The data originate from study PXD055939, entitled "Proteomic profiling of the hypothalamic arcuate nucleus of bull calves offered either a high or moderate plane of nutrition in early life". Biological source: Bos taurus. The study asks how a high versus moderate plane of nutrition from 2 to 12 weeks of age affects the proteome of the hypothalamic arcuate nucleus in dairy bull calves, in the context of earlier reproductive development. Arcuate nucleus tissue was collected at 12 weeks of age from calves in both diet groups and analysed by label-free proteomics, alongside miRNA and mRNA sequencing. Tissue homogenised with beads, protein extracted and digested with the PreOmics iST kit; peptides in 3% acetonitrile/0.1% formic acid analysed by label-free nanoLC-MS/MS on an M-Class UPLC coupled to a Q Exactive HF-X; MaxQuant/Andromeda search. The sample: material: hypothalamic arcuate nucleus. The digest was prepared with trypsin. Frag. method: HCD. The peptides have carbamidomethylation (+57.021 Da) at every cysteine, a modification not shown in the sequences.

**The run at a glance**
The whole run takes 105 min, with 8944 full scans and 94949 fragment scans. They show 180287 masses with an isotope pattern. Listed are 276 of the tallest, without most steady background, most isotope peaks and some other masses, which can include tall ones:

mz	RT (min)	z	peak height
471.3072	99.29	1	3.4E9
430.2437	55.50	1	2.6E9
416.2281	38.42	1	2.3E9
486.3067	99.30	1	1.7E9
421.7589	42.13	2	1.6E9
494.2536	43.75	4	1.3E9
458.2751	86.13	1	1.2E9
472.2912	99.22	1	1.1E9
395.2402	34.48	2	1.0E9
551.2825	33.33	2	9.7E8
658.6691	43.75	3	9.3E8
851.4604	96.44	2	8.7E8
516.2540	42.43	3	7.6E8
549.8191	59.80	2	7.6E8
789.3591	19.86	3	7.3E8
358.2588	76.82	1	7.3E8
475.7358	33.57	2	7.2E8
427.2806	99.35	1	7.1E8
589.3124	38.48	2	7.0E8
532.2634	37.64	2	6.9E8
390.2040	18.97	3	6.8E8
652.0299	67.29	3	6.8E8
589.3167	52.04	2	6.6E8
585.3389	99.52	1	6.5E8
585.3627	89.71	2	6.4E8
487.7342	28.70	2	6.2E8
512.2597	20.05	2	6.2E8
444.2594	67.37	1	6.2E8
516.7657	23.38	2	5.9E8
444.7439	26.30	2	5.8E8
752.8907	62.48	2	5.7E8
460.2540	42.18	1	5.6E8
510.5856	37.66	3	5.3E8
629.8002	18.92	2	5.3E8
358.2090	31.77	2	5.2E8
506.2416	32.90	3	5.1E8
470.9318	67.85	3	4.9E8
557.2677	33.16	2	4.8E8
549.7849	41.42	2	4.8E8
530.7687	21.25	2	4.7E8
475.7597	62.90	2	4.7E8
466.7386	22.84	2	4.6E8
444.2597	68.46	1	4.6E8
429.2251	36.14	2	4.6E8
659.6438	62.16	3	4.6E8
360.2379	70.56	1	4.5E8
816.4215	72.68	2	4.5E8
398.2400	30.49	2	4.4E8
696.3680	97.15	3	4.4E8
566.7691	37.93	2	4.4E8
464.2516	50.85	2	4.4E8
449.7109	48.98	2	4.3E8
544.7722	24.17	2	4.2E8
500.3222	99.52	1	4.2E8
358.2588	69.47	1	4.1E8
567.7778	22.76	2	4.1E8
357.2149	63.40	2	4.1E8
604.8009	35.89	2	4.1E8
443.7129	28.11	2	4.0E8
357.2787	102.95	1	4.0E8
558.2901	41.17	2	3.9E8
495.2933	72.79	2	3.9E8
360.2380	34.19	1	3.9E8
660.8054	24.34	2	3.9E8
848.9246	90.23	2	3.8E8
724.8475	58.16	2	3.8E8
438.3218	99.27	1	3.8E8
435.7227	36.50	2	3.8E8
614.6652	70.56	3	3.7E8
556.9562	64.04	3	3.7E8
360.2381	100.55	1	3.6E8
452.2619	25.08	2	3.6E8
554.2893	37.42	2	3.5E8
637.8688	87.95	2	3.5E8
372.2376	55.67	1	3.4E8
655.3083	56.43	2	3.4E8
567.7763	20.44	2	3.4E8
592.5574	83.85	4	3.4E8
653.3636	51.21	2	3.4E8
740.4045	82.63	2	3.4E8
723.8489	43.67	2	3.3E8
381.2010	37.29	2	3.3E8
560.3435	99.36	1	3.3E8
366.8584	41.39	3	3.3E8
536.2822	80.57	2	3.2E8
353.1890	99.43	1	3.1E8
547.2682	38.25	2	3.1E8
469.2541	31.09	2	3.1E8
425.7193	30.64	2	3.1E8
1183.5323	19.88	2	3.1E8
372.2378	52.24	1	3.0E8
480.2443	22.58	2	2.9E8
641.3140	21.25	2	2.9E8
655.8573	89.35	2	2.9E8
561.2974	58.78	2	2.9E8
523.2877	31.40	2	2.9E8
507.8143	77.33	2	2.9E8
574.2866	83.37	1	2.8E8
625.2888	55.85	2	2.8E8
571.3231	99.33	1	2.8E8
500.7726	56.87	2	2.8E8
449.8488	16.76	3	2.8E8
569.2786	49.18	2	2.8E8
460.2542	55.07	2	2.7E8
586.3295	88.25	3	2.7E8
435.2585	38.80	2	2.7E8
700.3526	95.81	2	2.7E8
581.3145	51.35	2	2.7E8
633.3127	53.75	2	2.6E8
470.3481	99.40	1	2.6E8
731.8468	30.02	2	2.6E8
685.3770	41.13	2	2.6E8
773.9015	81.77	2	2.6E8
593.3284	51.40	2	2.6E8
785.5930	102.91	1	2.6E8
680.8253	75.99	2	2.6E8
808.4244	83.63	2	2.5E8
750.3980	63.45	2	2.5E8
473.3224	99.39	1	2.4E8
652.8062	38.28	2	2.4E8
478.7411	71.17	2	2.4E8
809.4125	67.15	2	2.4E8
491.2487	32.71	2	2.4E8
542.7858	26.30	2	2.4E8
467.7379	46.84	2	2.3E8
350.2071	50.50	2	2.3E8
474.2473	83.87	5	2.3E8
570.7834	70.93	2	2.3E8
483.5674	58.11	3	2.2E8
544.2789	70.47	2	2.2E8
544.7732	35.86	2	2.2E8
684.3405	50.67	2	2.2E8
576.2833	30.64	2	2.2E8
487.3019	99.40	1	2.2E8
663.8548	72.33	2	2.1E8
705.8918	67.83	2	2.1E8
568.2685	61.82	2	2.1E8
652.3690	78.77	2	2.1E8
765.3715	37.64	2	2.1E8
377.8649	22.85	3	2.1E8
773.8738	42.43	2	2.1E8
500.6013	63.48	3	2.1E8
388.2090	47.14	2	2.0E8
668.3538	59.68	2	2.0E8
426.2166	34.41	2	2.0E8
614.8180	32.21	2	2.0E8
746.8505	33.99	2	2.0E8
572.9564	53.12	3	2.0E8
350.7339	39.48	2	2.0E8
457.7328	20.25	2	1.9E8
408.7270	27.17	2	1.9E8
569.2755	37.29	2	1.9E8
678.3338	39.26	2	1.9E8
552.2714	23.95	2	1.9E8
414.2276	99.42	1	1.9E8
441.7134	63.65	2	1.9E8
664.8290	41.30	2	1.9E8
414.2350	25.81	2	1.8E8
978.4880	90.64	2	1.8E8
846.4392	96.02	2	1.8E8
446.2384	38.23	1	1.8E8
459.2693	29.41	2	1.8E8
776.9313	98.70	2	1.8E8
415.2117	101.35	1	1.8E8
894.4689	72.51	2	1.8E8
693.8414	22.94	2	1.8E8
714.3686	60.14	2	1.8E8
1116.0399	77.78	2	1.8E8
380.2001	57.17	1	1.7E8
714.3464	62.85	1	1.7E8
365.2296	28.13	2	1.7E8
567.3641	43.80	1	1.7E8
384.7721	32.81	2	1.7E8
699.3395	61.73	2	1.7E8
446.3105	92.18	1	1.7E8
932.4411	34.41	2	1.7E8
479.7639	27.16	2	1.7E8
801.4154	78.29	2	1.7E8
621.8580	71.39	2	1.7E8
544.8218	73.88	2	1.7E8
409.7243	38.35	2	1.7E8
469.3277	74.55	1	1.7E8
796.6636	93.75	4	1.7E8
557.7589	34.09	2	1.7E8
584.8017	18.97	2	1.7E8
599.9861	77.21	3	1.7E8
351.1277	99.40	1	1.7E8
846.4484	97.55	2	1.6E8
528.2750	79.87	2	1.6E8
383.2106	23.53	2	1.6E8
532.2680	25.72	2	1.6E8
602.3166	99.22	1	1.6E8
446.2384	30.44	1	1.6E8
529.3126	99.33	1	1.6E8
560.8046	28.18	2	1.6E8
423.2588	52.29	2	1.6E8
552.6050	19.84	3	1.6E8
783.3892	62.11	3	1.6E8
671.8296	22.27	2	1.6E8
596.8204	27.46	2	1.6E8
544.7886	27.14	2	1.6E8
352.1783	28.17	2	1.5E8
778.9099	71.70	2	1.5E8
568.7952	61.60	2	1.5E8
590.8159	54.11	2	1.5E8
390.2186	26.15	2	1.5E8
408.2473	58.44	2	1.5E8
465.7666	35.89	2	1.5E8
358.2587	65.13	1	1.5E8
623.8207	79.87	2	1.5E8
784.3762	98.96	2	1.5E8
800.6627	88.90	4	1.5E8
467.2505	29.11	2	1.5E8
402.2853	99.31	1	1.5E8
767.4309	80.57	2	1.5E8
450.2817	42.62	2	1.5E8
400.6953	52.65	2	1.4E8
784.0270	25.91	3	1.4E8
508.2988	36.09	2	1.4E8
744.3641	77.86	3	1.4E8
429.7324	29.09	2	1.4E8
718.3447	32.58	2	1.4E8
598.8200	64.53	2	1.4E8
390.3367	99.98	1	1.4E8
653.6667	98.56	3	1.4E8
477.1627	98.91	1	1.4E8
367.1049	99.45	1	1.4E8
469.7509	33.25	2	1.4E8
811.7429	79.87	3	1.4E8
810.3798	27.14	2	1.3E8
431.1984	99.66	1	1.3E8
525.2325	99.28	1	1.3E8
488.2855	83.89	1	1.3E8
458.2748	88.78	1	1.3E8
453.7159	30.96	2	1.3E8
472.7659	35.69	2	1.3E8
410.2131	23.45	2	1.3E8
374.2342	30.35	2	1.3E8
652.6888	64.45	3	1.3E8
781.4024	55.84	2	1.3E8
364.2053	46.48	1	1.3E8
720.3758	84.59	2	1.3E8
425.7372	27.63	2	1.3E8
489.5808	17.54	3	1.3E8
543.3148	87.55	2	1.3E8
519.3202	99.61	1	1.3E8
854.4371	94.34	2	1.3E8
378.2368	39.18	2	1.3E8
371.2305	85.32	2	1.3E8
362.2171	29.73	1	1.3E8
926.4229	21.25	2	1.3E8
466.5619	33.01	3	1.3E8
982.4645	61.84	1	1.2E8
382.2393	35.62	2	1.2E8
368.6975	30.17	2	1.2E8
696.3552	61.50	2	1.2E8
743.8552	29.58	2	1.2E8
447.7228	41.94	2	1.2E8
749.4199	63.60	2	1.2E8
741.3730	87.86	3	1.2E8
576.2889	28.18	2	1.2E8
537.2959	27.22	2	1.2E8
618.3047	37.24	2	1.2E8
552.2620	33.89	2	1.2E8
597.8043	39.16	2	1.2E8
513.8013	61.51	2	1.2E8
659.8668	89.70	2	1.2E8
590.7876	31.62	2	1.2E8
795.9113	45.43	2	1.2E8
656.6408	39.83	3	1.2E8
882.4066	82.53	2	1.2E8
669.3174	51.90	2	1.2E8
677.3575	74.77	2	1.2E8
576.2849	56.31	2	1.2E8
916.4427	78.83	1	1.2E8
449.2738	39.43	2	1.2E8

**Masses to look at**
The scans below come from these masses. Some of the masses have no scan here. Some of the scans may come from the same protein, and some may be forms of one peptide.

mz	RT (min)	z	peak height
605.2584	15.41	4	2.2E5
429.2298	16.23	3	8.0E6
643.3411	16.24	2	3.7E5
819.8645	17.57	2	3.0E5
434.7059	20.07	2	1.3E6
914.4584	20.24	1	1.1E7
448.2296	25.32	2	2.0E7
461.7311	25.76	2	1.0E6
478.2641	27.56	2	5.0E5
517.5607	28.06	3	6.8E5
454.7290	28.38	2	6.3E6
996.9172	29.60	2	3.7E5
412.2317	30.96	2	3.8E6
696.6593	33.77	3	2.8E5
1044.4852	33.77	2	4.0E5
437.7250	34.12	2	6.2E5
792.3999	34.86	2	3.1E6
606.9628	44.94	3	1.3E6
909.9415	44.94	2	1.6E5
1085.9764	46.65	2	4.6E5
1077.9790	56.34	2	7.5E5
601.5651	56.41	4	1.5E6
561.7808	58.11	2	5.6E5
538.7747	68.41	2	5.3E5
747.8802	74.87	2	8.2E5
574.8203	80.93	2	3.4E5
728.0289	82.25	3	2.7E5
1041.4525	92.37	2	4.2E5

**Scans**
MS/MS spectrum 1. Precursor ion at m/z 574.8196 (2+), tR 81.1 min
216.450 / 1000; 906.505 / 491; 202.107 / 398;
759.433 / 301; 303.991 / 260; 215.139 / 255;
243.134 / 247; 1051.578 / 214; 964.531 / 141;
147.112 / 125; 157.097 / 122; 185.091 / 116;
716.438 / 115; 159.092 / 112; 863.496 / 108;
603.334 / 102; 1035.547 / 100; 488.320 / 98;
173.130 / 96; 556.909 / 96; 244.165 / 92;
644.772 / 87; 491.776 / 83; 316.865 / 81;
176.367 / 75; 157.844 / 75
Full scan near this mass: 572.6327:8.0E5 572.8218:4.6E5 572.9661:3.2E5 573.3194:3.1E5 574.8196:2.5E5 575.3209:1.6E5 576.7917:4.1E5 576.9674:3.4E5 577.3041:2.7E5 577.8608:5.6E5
Interpretation: IEFGVDVITR
Posterior probability: 95%
Protein: Phosphoribosylaminoimidazole carboxylase (PAICS, F1MN04)
Fragment assignments: 906.505: y8 | 759.433: y7 | 215.139: a2 | 243.134: b2 | 1035.547: y9 | 488.320: y4

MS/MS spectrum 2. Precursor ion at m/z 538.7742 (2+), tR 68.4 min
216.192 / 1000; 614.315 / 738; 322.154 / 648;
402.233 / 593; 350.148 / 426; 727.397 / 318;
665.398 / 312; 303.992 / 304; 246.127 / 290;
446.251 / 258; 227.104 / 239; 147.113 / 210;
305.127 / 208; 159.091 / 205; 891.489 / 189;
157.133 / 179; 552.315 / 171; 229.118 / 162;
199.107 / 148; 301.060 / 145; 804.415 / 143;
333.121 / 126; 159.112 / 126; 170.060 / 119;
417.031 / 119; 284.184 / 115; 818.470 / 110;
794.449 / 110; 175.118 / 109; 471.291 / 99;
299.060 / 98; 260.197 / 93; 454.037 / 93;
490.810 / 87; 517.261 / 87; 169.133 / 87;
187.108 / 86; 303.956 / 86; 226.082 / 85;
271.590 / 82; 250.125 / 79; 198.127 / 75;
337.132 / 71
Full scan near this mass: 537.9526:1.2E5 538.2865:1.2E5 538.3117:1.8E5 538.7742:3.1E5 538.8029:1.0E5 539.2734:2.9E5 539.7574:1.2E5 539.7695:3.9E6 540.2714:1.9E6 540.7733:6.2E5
Interpretation: WYIPDPTGK
Posterior probability: 99%
Protein: Glycosyltransferase 8 domain-containing protein 1 (GLT8D1, Q5E9E7)
Fragment assignments: 614.315: y6 | 322.154: a2 | 402.233: y4 | 350.148: b2 | 727.397: y7 | 147.113: y1 | 159.091: imm W | 517.261: y5 | 187.108: y2-NH3 | 250.125: y5-H2O^2

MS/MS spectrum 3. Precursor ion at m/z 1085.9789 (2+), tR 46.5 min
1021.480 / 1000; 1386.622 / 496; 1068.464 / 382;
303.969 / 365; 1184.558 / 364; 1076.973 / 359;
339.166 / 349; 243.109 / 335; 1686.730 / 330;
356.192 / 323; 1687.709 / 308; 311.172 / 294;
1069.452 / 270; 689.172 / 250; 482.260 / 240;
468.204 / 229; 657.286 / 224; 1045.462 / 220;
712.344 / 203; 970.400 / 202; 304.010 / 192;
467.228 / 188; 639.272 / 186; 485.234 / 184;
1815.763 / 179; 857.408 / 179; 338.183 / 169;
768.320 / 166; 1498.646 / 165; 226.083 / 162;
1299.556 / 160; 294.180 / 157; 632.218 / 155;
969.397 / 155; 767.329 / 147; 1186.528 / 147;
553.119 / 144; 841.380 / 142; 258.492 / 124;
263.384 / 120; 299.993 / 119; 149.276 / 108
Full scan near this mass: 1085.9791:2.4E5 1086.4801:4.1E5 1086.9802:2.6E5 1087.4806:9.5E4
Interpretation: QNIEGDQSDVPM(ox)ETETSFK
Posterior probability: 99%
Protein: Heat shock 70 kDa protein 4L (HSPA4L, A0A3Q1M7L5)
Fragment assignments: 1021.480: y9-CH4SO | 1386.622: y12 | 1068.464: b10-H2O | 1184.558: y10 | 1076.973: parent-H2O^2 | 339.166: b3-NH3 | 243.109: b2 | 1686.730: y15 | 356.192: b3 | 1069.452: b10-NH3 | 482.260: y4 | 468.204: b4-NH3 | 657.286: b6 | 712.344: y6 | 970.400: y8-H2O | 467.228: b4-H2O | 639.272: b6-H2O | 485.234: b4 | 1815.763: y16 | 338.183: b3-H2O | 768.320: b7-NH3 | 226.083: b2-NH3 | 1299.556: y11 | 294.180: y2 | 969.397: b9-H2O | 767.329: b7-H2O | 841.380: y7

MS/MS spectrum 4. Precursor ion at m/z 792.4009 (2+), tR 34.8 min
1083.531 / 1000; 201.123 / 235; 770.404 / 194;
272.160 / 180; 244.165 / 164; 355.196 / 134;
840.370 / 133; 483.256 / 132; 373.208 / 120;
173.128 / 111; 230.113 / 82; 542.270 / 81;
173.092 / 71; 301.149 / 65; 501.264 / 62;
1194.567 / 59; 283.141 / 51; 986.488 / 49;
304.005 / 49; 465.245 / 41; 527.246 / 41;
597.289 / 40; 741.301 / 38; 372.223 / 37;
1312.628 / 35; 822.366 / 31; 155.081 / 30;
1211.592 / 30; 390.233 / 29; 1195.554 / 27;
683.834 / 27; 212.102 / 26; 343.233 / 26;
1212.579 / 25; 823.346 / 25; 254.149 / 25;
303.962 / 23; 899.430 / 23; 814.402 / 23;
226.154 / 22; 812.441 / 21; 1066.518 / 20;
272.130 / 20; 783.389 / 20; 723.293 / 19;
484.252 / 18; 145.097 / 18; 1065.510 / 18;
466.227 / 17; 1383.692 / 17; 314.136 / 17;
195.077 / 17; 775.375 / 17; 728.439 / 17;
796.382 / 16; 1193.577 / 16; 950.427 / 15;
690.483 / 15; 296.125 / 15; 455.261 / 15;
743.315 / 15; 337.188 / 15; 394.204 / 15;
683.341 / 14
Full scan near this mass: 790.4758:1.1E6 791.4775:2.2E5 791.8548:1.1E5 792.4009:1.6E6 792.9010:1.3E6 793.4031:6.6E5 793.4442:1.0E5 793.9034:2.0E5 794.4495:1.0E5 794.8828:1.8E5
Interpretation: SLATQPSEPNSEVPK
Posterior probability: 99%
Protein: FERM, ARHGEF and pleckstrin domain-containing protein 1 (FARP1, A0ABI0P3S2)
Fragment assignments: 1083.531: y10 | 201.123: b2 | 770.404: y7 | 272.160: b3 | 244.165: y2 | 355.196: b4-H2O | 483.256: b5-H2O | 373.208: b4 | 173.128: a2 | 230.113: TQ internal | 542.270: y10^2 | 173.092: AT internal | 301.149: ATQ internal | 501.264: b5 | 1194.567: y11-NH3 | 283.141: ATQ-H2O internal | 986.488: y9 | 527.246: PNSEV internal | 597.289: y11-H2O^2 | 1312.628: y12 | 155.081: AT-H2O internal | 1211.592: y11 | 683.834: y13-NH3^2 | 212.102: PN internal | 343.233: y3 | 254.149: b3-H2O | 814.402: b8 | 226.154: y2-H2O | 1066.518: y10-H2O M+1 | 783.389: parent-H2O^2 | 145.097: AT-CO internal | 1065.510: y10-H2O | 314.136: PSE internal | 796.382: b8-H2O | 1193.577: y11-H2O | 296.125: PSE-H2O internal | 683.341: y13-H2O^2

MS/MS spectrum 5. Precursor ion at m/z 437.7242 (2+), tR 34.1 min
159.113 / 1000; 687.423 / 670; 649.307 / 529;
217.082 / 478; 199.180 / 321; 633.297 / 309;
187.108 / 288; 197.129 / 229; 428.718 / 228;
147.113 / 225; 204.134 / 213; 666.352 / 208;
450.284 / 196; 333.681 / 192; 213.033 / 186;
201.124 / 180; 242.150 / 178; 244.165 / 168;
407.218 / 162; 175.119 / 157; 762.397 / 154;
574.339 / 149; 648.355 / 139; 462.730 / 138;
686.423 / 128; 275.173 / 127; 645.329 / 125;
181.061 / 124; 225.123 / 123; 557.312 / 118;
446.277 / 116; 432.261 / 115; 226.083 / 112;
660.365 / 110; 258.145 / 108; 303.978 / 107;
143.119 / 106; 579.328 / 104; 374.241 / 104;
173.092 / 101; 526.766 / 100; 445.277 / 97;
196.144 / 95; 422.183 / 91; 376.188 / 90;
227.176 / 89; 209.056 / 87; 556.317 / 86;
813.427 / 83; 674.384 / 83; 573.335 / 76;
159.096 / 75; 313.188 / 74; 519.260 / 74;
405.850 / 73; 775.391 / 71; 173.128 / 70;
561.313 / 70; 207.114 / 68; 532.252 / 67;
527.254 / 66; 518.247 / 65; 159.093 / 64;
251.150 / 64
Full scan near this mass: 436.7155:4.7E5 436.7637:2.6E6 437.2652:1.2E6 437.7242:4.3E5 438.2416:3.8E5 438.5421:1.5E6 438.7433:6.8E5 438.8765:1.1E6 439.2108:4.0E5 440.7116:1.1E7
Interpretation: QLGGWEGK
Posterior probability: 95%
Protein: Exocyst complex component 2 (EXOC2, E1BDW9)
Fragment assignments: 633.297: y6 | 187.108: y2-NH3 | 428.718: parent-H2O^2 | 147.113: y1 | 204.134: y2 | 242.150: b2 | 225.123: b2-NH3 | 519.260: y4 | 159.093: imm W
Likely interfering peptide: SVIQAVQK (2+), giving 275.173: y2 | 374.241: y3 | 445.277: y4 | 573.335: y5 | 686.423: y6

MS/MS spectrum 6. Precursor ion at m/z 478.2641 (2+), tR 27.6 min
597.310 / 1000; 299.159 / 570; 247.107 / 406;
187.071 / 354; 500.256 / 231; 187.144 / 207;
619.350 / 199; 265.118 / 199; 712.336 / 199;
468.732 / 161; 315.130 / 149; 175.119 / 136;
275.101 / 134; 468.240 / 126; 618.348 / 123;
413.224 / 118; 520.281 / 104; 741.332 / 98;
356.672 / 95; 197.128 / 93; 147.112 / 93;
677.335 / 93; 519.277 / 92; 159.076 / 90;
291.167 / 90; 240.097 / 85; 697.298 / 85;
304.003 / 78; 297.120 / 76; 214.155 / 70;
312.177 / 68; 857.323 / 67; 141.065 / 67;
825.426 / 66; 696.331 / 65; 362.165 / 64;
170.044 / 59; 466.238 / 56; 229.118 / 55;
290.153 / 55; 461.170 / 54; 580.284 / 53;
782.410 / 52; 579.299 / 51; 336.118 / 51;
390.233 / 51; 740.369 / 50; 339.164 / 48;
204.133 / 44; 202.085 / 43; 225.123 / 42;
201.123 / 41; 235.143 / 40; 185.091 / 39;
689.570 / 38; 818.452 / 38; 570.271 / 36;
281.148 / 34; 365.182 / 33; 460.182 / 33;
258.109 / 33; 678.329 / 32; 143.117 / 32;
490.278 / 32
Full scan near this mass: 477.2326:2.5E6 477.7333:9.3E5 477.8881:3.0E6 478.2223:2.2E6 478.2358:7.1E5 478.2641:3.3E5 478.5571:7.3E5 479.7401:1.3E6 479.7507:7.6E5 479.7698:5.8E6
Interpretation: HDGTTALLK
Posterior probability: 90%
Protein: Ankyrin repeat domain 29 (ANKRD29, A0AAA9RXZ8)
Fragment assignments: 147.112: y1 | 696.331: b7 | 818.452: y8 | 678.329: b7-H2O

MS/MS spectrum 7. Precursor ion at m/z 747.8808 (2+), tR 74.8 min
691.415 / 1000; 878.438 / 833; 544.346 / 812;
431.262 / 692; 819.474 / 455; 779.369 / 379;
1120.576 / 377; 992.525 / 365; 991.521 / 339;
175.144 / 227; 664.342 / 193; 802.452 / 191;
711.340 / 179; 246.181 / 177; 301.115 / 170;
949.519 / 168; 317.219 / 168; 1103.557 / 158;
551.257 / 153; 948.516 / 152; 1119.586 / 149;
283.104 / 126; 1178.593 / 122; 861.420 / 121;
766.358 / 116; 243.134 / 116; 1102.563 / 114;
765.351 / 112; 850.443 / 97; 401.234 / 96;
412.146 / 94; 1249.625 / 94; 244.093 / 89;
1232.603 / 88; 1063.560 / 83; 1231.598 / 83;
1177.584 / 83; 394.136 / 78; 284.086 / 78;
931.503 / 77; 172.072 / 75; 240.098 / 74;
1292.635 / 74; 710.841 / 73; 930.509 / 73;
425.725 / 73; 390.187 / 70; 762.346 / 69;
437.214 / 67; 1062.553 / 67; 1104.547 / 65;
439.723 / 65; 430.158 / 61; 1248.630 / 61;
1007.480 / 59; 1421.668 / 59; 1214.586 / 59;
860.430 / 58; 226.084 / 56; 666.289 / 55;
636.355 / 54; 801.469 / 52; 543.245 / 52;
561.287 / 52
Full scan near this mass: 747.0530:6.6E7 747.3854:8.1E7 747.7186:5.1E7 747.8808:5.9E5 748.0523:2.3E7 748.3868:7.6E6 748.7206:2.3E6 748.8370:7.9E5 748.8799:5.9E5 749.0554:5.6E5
Interpretation: unknown

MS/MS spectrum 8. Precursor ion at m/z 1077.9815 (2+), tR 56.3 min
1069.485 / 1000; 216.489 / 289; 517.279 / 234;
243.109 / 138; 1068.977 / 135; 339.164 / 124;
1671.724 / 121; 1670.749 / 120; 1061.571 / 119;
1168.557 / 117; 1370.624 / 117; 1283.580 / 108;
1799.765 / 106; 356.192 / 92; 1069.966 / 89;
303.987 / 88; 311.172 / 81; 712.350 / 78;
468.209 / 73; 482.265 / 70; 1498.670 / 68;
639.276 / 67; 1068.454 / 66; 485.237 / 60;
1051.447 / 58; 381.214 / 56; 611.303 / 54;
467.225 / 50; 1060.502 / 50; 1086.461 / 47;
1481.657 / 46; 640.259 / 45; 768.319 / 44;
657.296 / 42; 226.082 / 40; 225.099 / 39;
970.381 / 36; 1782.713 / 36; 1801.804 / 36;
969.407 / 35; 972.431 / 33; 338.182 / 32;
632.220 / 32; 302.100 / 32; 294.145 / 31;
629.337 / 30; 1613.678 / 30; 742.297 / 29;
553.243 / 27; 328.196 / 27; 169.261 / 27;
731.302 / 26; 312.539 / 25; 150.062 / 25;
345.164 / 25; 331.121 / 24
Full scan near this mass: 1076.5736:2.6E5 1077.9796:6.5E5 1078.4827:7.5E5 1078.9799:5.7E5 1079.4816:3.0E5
Against scan 3, the neutral mass is about 15.99 Da lighter. Shared peaks include scan 3's b2, b3, b4, y4 and y6. Shifted by that mass: scan 3's y10 to 1168.557, y11 to 1283.580, y12 to 1370.624, y16 to 1799.765.
Interpretation: QNIEGDQSDVPMETETSFK
Posterior probability: 99%
Protein: Heat shock 70 kDa protein 4L (HSPA4L, A0A3Q1M7L5)
Fragment assignments: 1069.485: y9 | 243.109: b2 | 1068.977: parent-H2O^2 | 339.164: b3-NH3 | 1168.557: y10 | 1370.624: y12 | 1283.580: y11 | 1799.765: y16 | 356.192: b3 | 712.350: y6 | 468.209: b4-NH3 | 482.265: y4 | 1498.670: y13 | 639.276: b6-H2O | 1068.454: b10-H2O | 485.237: b4 | 381.214: y3 | 611.303: y5 | 467.225: b4-H2O | 1086.461: b10 | 1481.657: y13-NH3 | 640.259: b6-NH3 | 768.319: b7-NH3 | 226.082: b2-NH3 | 225.099: b2-H2O | 970.381: b9-NH3 | 972.431: y8 | 338.182: b3-H2O | 302.100: EGD internal | 328.196: a3

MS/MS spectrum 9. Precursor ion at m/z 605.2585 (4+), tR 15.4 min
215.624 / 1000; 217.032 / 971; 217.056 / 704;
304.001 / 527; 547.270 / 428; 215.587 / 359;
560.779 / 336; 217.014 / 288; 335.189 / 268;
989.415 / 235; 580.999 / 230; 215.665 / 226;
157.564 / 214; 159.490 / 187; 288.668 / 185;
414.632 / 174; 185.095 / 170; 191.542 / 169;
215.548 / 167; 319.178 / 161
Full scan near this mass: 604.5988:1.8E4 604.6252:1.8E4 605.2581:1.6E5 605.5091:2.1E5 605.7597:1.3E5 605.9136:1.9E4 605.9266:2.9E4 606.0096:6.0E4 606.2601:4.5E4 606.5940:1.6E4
Interpretation: DNSEHNGPM(ox)DGQSGAETKPDSTK
Posterior probability: 60%
Other contenders: anything else (confidence 40%)
Protein: Heat shock 70 kDa protein 4L (HSPA4L, A0A3Q1M7L5), if the peptide is right
Fragment assignments: 547.270: y5 | 560.779: y11^2 | 335.189: y3

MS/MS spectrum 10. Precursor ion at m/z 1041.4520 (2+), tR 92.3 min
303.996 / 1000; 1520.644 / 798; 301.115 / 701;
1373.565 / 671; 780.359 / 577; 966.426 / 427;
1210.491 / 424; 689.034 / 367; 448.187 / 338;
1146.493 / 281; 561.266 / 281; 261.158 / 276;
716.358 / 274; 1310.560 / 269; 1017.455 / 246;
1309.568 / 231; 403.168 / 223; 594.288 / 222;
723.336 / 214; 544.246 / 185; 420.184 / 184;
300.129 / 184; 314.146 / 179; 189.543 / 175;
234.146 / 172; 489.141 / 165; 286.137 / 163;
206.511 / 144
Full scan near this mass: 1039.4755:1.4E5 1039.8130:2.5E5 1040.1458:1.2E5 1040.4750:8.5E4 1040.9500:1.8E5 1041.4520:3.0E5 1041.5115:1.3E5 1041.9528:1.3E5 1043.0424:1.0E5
Interpretation: none found

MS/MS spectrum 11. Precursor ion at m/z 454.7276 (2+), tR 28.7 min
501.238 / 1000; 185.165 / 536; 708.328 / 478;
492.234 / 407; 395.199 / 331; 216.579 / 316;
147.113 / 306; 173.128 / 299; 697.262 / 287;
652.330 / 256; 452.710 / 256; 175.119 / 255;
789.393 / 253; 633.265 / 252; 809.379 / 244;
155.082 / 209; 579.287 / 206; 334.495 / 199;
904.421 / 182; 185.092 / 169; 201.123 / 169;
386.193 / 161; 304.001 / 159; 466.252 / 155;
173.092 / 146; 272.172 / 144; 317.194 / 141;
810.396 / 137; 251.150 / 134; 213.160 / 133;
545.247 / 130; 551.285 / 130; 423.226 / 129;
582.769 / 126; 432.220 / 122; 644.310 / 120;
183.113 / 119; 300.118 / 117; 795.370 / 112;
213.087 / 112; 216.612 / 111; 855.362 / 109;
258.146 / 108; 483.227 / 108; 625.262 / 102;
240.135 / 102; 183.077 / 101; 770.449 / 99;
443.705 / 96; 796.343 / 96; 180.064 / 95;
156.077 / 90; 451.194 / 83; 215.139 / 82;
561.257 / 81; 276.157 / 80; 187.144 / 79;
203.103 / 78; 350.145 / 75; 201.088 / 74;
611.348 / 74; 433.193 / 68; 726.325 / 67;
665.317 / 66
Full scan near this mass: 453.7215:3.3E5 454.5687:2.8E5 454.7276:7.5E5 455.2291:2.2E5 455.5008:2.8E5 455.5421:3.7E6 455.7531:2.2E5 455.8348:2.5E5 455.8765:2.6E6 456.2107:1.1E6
Interpretation: VTEFDAAR
Posterior probability: 99%
Protein: Vacuolar protein sorting-associated protein 45 (VPS45, F1MDA6)
Fragment assignments: 708.328: y6 | 173.128: a2 | 175.119: y1 | 809.379: y7 | 579.287: y5 | 201.123: b2 | 317.194: y3 | 432.220: y4 | 183.113: b2-H2O | 216.612: y4^2
Likely interfering peptide: EAYPDHTQFEK (3+), giving 147.113: y1 | 201.088: b2 | 276.157: y2 | 423.226: y3 | 551.285: y4 | 652.330: y5 | 789.393: y6 | 904.421: y7

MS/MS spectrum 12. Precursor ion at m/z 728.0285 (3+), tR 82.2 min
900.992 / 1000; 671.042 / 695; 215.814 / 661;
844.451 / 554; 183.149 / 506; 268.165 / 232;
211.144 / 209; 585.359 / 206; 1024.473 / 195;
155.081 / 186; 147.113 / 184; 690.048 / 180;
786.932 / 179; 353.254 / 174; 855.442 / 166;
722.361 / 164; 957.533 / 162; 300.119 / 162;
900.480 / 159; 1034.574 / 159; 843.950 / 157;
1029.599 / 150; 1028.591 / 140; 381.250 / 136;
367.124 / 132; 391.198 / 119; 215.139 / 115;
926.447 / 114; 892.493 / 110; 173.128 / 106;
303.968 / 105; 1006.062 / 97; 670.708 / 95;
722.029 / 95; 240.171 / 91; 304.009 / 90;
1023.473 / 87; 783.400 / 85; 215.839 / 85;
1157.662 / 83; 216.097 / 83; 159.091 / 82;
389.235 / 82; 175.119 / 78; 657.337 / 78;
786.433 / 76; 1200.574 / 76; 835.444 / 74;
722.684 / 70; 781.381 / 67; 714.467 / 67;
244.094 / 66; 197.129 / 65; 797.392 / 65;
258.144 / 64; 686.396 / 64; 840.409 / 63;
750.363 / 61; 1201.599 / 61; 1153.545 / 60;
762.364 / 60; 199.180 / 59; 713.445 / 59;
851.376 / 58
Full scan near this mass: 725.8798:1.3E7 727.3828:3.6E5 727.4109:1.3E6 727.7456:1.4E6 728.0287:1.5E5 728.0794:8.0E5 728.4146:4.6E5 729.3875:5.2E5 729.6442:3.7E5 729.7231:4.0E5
Interpretation: QDGTAPLWIASQMGHSEVVR
Posterior probability: 90%
Protein: Ankyrin repeat domain 29 (ANKRD29, A0AAA9RXZ8)
Fragment assignments: 855.442: y15^2 | 722.361: parent-NH3^3 | 722.029: parent-H2O^3 | 783.400: y7 | 216.097: a2 | 159.091: imm W | 175.119: y1 | 657.337: y12^2 | 1200.574: y11 | 244.094: b2 | 797.392: b15^2 | 750.363: y13^2

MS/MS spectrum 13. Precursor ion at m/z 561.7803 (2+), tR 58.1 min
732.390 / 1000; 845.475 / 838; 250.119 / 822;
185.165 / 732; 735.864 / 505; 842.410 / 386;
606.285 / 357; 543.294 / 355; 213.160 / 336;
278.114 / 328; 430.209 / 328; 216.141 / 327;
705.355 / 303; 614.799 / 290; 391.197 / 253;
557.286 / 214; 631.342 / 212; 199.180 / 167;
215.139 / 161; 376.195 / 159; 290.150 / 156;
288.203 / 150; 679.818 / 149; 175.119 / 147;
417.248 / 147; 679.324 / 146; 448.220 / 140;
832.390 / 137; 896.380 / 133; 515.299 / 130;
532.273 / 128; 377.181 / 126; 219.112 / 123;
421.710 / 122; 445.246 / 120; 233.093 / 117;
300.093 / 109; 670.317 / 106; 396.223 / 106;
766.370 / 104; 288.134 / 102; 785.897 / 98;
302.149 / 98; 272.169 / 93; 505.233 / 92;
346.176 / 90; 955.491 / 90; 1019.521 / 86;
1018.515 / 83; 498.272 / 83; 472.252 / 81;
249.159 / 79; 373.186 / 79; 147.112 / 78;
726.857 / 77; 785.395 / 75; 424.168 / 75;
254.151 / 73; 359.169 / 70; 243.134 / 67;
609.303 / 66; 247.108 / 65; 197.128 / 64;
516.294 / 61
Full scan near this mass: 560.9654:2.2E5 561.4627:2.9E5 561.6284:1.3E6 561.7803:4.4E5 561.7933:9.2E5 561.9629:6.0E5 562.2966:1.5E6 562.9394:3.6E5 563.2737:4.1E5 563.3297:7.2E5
Interpretation: LNYNQLSDR
Posterior probability: 90%
Protein: Prolargin (PRELP, Q9GKN8)
Fragment assignments: 391.197: b3 | 290.150: y2 | 175.119: y1 | 448.220: y7^2 | 377.181: y3 | 505.233: b4 | 472.252: y4-H2O | 373.186: b3-H2O | 359.169: y3-H2O

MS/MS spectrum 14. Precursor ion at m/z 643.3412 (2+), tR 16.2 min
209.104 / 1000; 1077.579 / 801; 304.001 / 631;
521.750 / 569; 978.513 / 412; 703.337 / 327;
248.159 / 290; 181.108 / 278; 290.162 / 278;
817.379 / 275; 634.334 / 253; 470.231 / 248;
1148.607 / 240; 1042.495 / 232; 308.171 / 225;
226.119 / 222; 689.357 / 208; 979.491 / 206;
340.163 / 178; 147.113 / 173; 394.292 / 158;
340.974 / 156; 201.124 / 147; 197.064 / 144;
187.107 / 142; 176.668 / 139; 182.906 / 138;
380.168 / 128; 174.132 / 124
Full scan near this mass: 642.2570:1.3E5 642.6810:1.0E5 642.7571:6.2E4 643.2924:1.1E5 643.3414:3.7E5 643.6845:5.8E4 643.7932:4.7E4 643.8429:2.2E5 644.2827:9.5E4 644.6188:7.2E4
Interpretation: HAHELM(ox)LKYK
Posterior probability: 90%
Protein: Syntaxin-binding protein 5-like (STXBP5L, F1N439)
Fragment assignments: 209.104: b2 | 1077.579: y8 | 181.108: a2 | 634.334: parent-H2O^2 | 1148.607: y9 | 147.113: y1

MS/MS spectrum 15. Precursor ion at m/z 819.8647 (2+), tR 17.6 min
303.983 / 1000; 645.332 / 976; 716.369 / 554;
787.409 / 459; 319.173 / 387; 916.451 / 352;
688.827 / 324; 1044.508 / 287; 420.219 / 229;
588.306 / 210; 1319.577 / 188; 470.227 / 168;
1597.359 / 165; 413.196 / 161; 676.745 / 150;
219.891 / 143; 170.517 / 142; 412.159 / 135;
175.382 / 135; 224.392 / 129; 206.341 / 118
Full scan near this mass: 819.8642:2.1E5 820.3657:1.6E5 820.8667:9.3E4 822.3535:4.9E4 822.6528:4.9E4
Interpretation: ATM(ox)QM(ox)QEAAGPATSGR
Posterior probability: 99%
Protein: Rho GTPase-activating protein 36 (ARHGAP36, A7MB27)
Fragment assignments: 645.332: y7 | 716.369: y8 | 787.409: y9 | 319.173: y3 | 916.451: y10 | 1044.508: y11 | 420.219: y4 | 588.306: y6

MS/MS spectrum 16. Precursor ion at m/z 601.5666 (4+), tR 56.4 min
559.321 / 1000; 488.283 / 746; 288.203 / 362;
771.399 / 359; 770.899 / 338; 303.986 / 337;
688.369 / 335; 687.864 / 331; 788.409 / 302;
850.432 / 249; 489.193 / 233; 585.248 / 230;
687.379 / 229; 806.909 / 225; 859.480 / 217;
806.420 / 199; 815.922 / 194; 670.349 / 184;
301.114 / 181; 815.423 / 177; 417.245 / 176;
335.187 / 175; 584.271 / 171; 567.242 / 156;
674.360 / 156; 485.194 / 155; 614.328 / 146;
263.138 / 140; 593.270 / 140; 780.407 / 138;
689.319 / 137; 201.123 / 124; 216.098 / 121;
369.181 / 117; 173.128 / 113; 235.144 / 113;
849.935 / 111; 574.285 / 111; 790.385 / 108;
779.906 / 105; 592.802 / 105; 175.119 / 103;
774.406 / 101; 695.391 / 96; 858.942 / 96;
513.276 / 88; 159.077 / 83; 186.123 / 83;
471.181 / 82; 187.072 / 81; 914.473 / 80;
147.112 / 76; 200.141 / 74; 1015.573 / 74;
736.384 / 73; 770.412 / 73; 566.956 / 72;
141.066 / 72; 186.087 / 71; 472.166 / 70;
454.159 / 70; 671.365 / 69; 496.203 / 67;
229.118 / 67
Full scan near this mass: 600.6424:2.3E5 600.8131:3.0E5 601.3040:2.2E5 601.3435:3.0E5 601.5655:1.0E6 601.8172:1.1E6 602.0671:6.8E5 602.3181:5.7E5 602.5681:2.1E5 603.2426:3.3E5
Interpretation: YVIHTVGPIAHGEPSASQAAELR
Posterior probability: 99%
Protein: ADP-ribose glycohydrolase MACROD1 (MACROD1, Q2KHU5)
Fragment assignments: 559.321: y5 | 488.283: y4 | 288.203: y2 | 771.399: b15-H2O^2 M+1 | 770.899: b15-H2O^2 | 688.369: b13^2 M+1 | 687.864: b13^2 | 687.379: y6 | 806.420: b16-H2O^2 | 815.922: b16^2 M+1 | 670.349: y6-NH3 | 815.423: b16^2 | 417.245: y3 | 335.187: y6-H2O^2 | 614.328: b5 | 263.138: b2 | 780.407: b15^2 M+1 | 201.123: TV internal | 216.098: SQ internal | 173.128: TV-CO internal | 235.144: a2 | 849.935: b17-H2O^2 | 779.906: b15^2 | 175.119: y1 | 774.406: y7 | 695.391: b6-H2O | 858.942: b17^2 | 513.276: b4 | 159.077: SA internal | 187.072: GE internal | 914.473: y9-H2O | 736.384: b14^2 | 770.412: b7 | 141.066: SA-H2O internal

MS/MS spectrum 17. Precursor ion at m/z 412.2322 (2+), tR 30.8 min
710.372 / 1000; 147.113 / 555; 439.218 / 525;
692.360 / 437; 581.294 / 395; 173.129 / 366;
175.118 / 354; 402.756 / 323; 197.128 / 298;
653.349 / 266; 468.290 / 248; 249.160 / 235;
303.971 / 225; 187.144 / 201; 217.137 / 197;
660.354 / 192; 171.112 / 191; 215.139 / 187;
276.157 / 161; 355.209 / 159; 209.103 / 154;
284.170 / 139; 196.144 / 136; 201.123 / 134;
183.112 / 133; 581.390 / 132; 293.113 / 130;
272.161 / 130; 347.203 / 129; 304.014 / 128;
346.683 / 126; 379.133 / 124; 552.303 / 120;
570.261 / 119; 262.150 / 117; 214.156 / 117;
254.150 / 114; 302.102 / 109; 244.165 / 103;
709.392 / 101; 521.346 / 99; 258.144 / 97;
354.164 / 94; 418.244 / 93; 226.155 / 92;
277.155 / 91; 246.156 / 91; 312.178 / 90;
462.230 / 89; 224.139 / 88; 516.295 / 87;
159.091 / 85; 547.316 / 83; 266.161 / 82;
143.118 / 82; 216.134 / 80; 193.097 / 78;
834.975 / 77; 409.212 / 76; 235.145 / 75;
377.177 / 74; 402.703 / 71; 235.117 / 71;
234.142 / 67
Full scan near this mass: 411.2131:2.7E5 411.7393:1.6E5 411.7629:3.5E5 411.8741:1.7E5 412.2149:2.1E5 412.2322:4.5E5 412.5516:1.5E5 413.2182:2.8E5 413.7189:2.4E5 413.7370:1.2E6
Interpretation: LGTIYEK
Posterior probability: 99%
Protein: Heat shock 70 kDa protein 4L (HSPA4L, A0A3Q1M7L5)
Fragment assignments: 710.372: y6 | 147.113: y1 | 439.218: y3 | 692.360: y6-H2O | 653.349: y5 | 171.112: b2 | 276.157: y2 | 272.161: b3 | 346.683: y6-H2O^2 | 552.303: y4 | 254.150: b3-H2O | 244.165: a3 | 258.144: y2-H2O | 143.118: a2

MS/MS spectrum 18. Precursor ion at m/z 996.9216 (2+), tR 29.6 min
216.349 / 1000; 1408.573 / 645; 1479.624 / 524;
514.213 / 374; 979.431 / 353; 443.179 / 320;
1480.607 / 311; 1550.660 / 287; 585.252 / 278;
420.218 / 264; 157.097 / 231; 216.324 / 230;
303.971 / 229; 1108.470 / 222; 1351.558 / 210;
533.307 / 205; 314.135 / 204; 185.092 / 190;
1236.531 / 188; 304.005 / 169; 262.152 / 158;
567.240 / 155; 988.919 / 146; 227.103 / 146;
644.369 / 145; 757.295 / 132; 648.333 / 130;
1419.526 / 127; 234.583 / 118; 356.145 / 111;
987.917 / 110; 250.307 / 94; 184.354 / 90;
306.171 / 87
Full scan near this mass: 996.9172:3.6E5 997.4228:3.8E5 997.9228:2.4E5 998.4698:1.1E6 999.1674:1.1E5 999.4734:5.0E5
Interpretation: SPEEAAGDQESEDDLSASR
Posterior probability: 99%
Protein: FERM, ARHGEF and pleckstrin domain-containing protein 1 (FARP1, A0ABI0P3S2)
Fragment assignments: 1408.573: y13 | 1479.624: y14 | 514.213: b5 | 979.431: y9 | 443.179: b4 | 1550.660: y15 | 585.252: b6 | 420.218: y4 | 157.097: a2 | 1108.470: y10 | 1351.558: y12 | 533.307: y5 | 314.135: b3 | 185.092: b2 | 1236.531: y11 | 262.152: y2 | 567.240: b6-H2O | 227.103: PE internal | 757.295: b8 | 648.333: y6 | 356.145: PEE internal | 987.917: parent-H2O^2

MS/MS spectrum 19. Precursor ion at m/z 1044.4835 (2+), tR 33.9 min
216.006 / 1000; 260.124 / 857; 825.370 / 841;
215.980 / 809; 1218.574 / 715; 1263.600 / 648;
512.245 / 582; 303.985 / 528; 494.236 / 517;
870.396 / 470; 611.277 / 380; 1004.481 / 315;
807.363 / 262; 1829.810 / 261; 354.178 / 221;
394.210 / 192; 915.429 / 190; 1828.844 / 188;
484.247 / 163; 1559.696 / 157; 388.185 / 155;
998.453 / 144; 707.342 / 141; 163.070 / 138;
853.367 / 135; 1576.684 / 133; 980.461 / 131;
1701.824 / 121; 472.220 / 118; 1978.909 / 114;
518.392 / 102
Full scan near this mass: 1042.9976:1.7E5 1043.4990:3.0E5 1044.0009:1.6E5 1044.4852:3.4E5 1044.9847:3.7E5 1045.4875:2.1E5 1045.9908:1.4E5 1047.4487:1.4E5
Interpretation: SSHSLPSEPPAQPQQEQPSG
Posterior probability: 90%
Protein: Synaptojanin-1 (SYNJ1, F1MC12)
Fragment assignments: 260.124: y3 | 825.370: b8 | 1218.574: b12 | 1263.600: y12 | 512.245: b5 | 494.236: b5-H2O | 870.396: y8 | 611.277: PQQEQ internal | 807.363: b8-H2O | 354.178: QPQ internal | 394.210: PPAQ internal | 1828.844: b17 | 1559.696: y15-NH3 | 388.185: y4 | 998.453: y9 | 163.070: y2 | 853.367: y8-NH3

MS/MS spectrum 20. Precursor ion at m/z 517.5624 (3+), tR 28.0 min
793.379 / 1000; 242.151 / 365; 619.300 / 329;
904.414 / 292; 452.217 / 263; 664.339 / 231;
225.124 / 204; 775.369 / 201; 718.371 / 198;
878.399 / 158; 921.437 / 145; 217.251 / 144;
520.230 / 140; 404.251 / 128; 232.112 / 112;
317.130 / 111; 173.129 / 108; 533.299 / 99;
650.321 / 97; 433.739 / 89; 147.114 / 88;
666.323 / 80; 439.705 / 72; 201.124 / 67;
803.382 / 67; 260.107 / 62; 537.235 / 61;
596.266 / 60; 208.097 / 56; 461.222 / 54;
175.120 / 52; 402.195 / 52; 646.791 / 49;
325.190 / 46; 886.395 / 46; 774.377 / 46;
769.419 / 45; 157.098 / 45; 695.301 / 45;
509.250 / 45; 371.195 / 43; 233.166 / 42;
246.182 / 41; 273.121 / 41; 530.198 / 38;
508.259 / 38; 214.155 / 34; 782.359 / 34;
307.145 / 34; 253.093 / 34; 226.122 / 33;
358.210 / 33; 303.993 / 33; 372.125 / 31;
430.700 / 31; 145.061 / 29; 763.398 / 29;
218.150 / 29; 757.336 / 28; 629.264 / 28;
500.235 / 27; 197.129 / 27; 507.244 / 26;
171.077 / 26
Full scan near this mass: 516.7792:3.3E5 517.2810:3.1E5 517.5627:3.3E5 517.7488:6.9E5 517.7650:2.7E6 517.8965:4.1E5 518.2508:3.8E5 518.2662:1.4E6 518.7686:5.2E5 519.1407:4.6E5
Interpretation: GSNTCEVHFENTR
Posterior probability: 90%
Protein: Complex I assembly factor ACAD9, mitochondrial (ACAD9, A0A3Q1MP25)
Fragment assignments: 666.323: y5 | 803.382: y6 | 596.266: y9^2 | 175.120: y1 | 402.195: y6^2 | 646.791: y10^2 | 695.301: y11-NH3^2 | 145.061: b2 | 507.244: y8-H2O^2
Likely interfering peptide: GVCVVNCAR (2+), giving 157.098: b2 | 317.130: b3 | 520.230: y4 | 619.300: y5 | 718.371: y6 | 878.399: y7

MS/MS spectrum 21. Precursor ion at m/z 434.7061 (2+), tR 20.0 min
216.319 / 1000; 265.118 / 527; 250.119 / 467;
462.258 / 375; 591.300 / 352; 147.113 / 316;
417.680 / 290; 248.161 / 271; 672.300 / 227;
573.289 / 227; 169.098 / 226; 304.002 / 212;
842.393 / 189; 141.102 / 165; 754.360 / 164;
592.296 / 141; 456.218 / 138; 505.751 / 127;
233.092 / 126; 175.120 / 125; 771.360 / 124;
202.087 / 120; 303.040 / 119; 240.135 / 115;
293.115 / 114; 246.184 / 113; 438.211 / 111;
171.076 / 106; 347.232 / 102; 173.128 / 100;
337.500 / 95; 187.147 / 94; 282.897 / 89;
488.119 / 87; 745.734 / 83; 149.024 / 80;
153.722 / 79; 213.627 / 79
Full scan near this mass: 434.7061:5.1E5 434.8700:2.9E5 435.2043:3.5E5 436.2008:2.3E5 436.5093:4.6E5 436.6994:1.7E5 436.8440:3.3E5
Interpretation: NYEDVTK
Posterior probability: 99%
Protein: Replication protein A subunit (RPA1, Q0VCV0)
Fragment assignments: 250.119: a2 | 462.258: y4 | 591.300: y5 | 147.113: y1 | 248.161: y2 | 573.289: y5-H2O | 754.360: y6 | 347.232: y3

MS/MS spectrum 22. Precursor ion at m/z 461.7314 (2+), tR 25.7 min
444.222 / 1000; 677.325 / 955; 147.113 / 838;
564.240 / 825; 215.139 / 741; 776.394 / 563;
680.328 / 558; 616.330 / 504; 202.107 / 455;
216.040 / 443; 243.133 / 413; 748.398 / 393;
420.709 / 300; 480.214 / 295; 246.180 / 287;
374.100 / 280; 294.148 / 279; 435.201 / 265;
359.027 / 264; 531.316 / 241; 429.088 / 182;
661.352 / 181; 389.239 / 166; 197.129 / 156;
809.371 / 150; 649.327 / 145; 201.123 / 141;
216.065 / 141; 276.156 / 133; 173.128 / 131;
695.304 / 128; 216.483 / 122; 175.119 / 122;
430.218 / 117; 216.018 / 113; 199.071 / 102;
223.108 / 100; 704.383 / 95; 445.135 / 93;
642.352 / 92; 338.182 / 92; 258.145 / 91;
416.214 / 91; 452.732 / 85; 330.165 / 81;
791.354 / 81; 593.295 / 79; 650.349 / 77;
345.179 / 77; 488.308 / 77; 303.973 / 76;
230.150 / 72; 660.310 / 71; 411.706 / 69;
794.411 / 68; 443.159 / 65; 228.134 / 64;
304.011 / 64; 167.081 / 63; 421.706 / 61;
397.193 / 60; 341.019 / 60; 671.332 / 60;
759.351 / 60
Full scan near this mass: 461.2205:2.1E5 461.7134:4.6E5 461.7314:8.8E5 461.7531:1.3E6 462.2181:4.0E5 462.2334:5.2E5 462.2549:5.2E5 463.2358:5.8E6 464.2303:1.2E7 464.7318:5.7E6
Interpretation: LESIADM(ox)K
Posterior probability: 99%
Protein: Vacuolar protein sorting-associated protein 45 (VPS45, F1MDA6)
Fragment assignments: 147.113: y1 | 215.139: a2 | 680.328: y6 | 616.330: y6-CH4SO | 243.133: b2 | 480.214: y4 | 294.148: y2 | 809.371: y7 | 416.214: y4-CH4SO | 330.165: b3 | 791.354: y7-H2O | 593.295: y5 | 345.179: y3-CH4SO | 230.150: y2-CH4SO

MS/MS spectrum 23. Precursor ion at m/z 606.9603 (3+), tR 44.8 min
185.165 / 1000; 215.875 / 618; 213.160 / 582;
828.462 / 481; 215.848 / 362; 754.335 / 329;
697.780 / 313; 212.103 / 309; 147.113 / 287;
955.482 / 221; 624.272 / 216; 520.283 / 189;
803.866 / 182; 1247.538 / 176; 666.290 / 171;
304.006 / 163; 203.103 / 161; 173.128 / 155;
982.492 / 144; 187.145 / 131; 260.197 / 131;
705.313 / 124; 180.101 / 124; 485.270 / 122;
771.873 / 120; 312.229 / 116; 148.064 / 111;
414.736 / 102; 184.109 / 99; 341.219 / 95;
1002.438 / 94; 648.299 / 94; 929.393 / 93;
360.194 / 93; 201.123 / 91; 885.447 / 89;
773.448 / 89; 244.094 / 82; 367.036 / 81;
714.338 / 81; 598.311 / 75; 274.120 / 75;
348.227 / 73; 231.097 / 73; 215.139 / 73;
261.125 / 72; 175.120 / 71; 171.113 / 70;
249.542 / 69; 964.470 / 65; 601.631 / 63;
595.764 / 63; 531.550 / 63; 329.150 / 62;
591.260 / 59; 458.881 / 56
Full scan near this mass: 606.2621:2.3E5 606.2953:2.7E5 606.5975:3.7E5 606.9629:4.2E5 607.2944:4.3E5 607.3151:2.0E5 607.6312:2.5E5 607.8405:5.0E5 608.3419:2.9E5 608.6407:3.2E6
Interpretation: VIVLM(ox)GSTSDLNHCEK
Posterior probability: 90%
Protein: Phosphoribosylaminoimidazole carboxylase (PAICS, F1MN04)
Fragment assignments: 185.165: a2 | 213.160: b2 | 754.335: y13^2 | 697.780: y12^2 | 147.113: y1 | 624.272: y11^2 | 803.866: y14^2 | 1247.538: y11 | 312.229: b3 | 1002.438: y8 | 360.194: VLM(ox) internal | 595.764: y10^2

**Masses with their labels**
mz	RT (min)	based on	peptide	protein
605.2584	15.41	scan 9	DNSEHNGPM(ox)DGQSGAETKPDSTK (uncertain)	HSPA4L, if the peptide is right
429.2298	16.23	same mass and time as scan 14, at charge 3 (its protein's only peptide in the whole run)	HAHELM(ox)LKYK	STXBP5L (rests on one peptide)
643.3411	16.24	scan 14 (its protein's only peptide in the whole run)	HAHELM(ox)LKYK	STXBP5L (rests on one peptide)
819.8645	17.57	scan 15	ATM(ox)QM(ox)QEAAGPATSGR	ARHGAP36
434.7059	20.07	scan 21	NYEDVTK	RPA1
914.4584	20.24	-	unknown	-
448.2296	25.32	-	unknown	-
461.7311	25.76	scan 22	LESIADM(ox)K	VPS45
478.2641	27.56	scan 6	HDGTTALLK	ANKRD29
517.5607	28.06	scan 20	GSNTCEVHFENTR	ACAD9
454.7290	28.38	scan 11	VTEFDAAR	VPS45
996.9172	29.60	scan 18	SPEEAAGDQESEDDLSASR	FARP1
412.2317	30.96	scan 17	LGTIYEK	HSPA4L
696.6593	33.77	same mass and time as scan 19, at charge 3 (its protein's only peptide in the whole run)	SSHSLPSEPPAQPQQEQPSG	SYNJ1 (rests on one peptide)
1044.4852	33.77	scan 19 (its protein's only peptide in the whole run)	SSHSLPSEPPAQPQQEQPSG	SYNJ1 (rests on one peptide)
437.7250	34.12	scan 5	QLGGWEGK	EXOC2
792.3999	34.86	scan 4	SLATQPSEPNSEVPK	FARP1
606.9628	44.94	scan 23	VIVLM(ox)GSTSDLNHCEK	PAICS
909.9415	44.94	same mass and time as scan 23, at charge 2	VIVLM(ox)GSTSDLNHCEK	PAICS
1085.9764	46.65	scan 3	QNIEGDQSDVPM(ox)ETETSFK	HSPA4L
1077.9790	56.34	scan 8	QNIEGDQSDVPMETETSFK	HSPA4L
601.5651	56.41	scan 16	YVIHTVGPIAHGEPSASQAAELR	MACROD1
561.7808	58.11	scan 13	LNYNQLSDR	PRELP
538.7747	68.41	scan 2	WYIPDPTGK	GLT8D1
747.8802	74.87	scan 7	unknown	-
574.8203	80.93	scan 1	IEFGVDVITR	PAICS
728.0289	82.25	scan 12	QDGTAPLWIASQMGHSEVVR	ANKRD29
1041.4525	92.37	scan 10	unknown	-

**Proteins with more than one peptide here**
- Scans 1 and 23: 2 peptides of Phosphoribosylaminoimidazole carboxylase (PAICS, F1MN04). These scans cover residues 674-683 and 750-765 of its 907 residues.
- Scans 3, 8 and 17: 2 peptides of Heat shock 70 kDa protein 4L (HSPA4L, A0A3Q1M7L5). These scans cover residues 684-702 and 819-825 of its 1023 residues. Scan 9 may belong here too.
- Scans 4 and 18: 2 peptides of FERM, ARHGEF and pleckstrin domain-containing protein 1 (FARP1, A0ABI0P3S2). These scans cover residues 373-387 and 898-916 of its 1064 residues.
- Scans 6 and 12: 2 peptides of Ankyrin repeat domain 29 (ANKRD29, A0AAA9RXZ8). These scans cover residues 176-195 and 209-217 of its 301 residues.
- Scans 11 and 22: 2 peptides of Vacuolar protein sorting-associated protein 45 (VPS45, F1MDA6). These scans cover residues 282-289 and 356-363 of its 547 residues.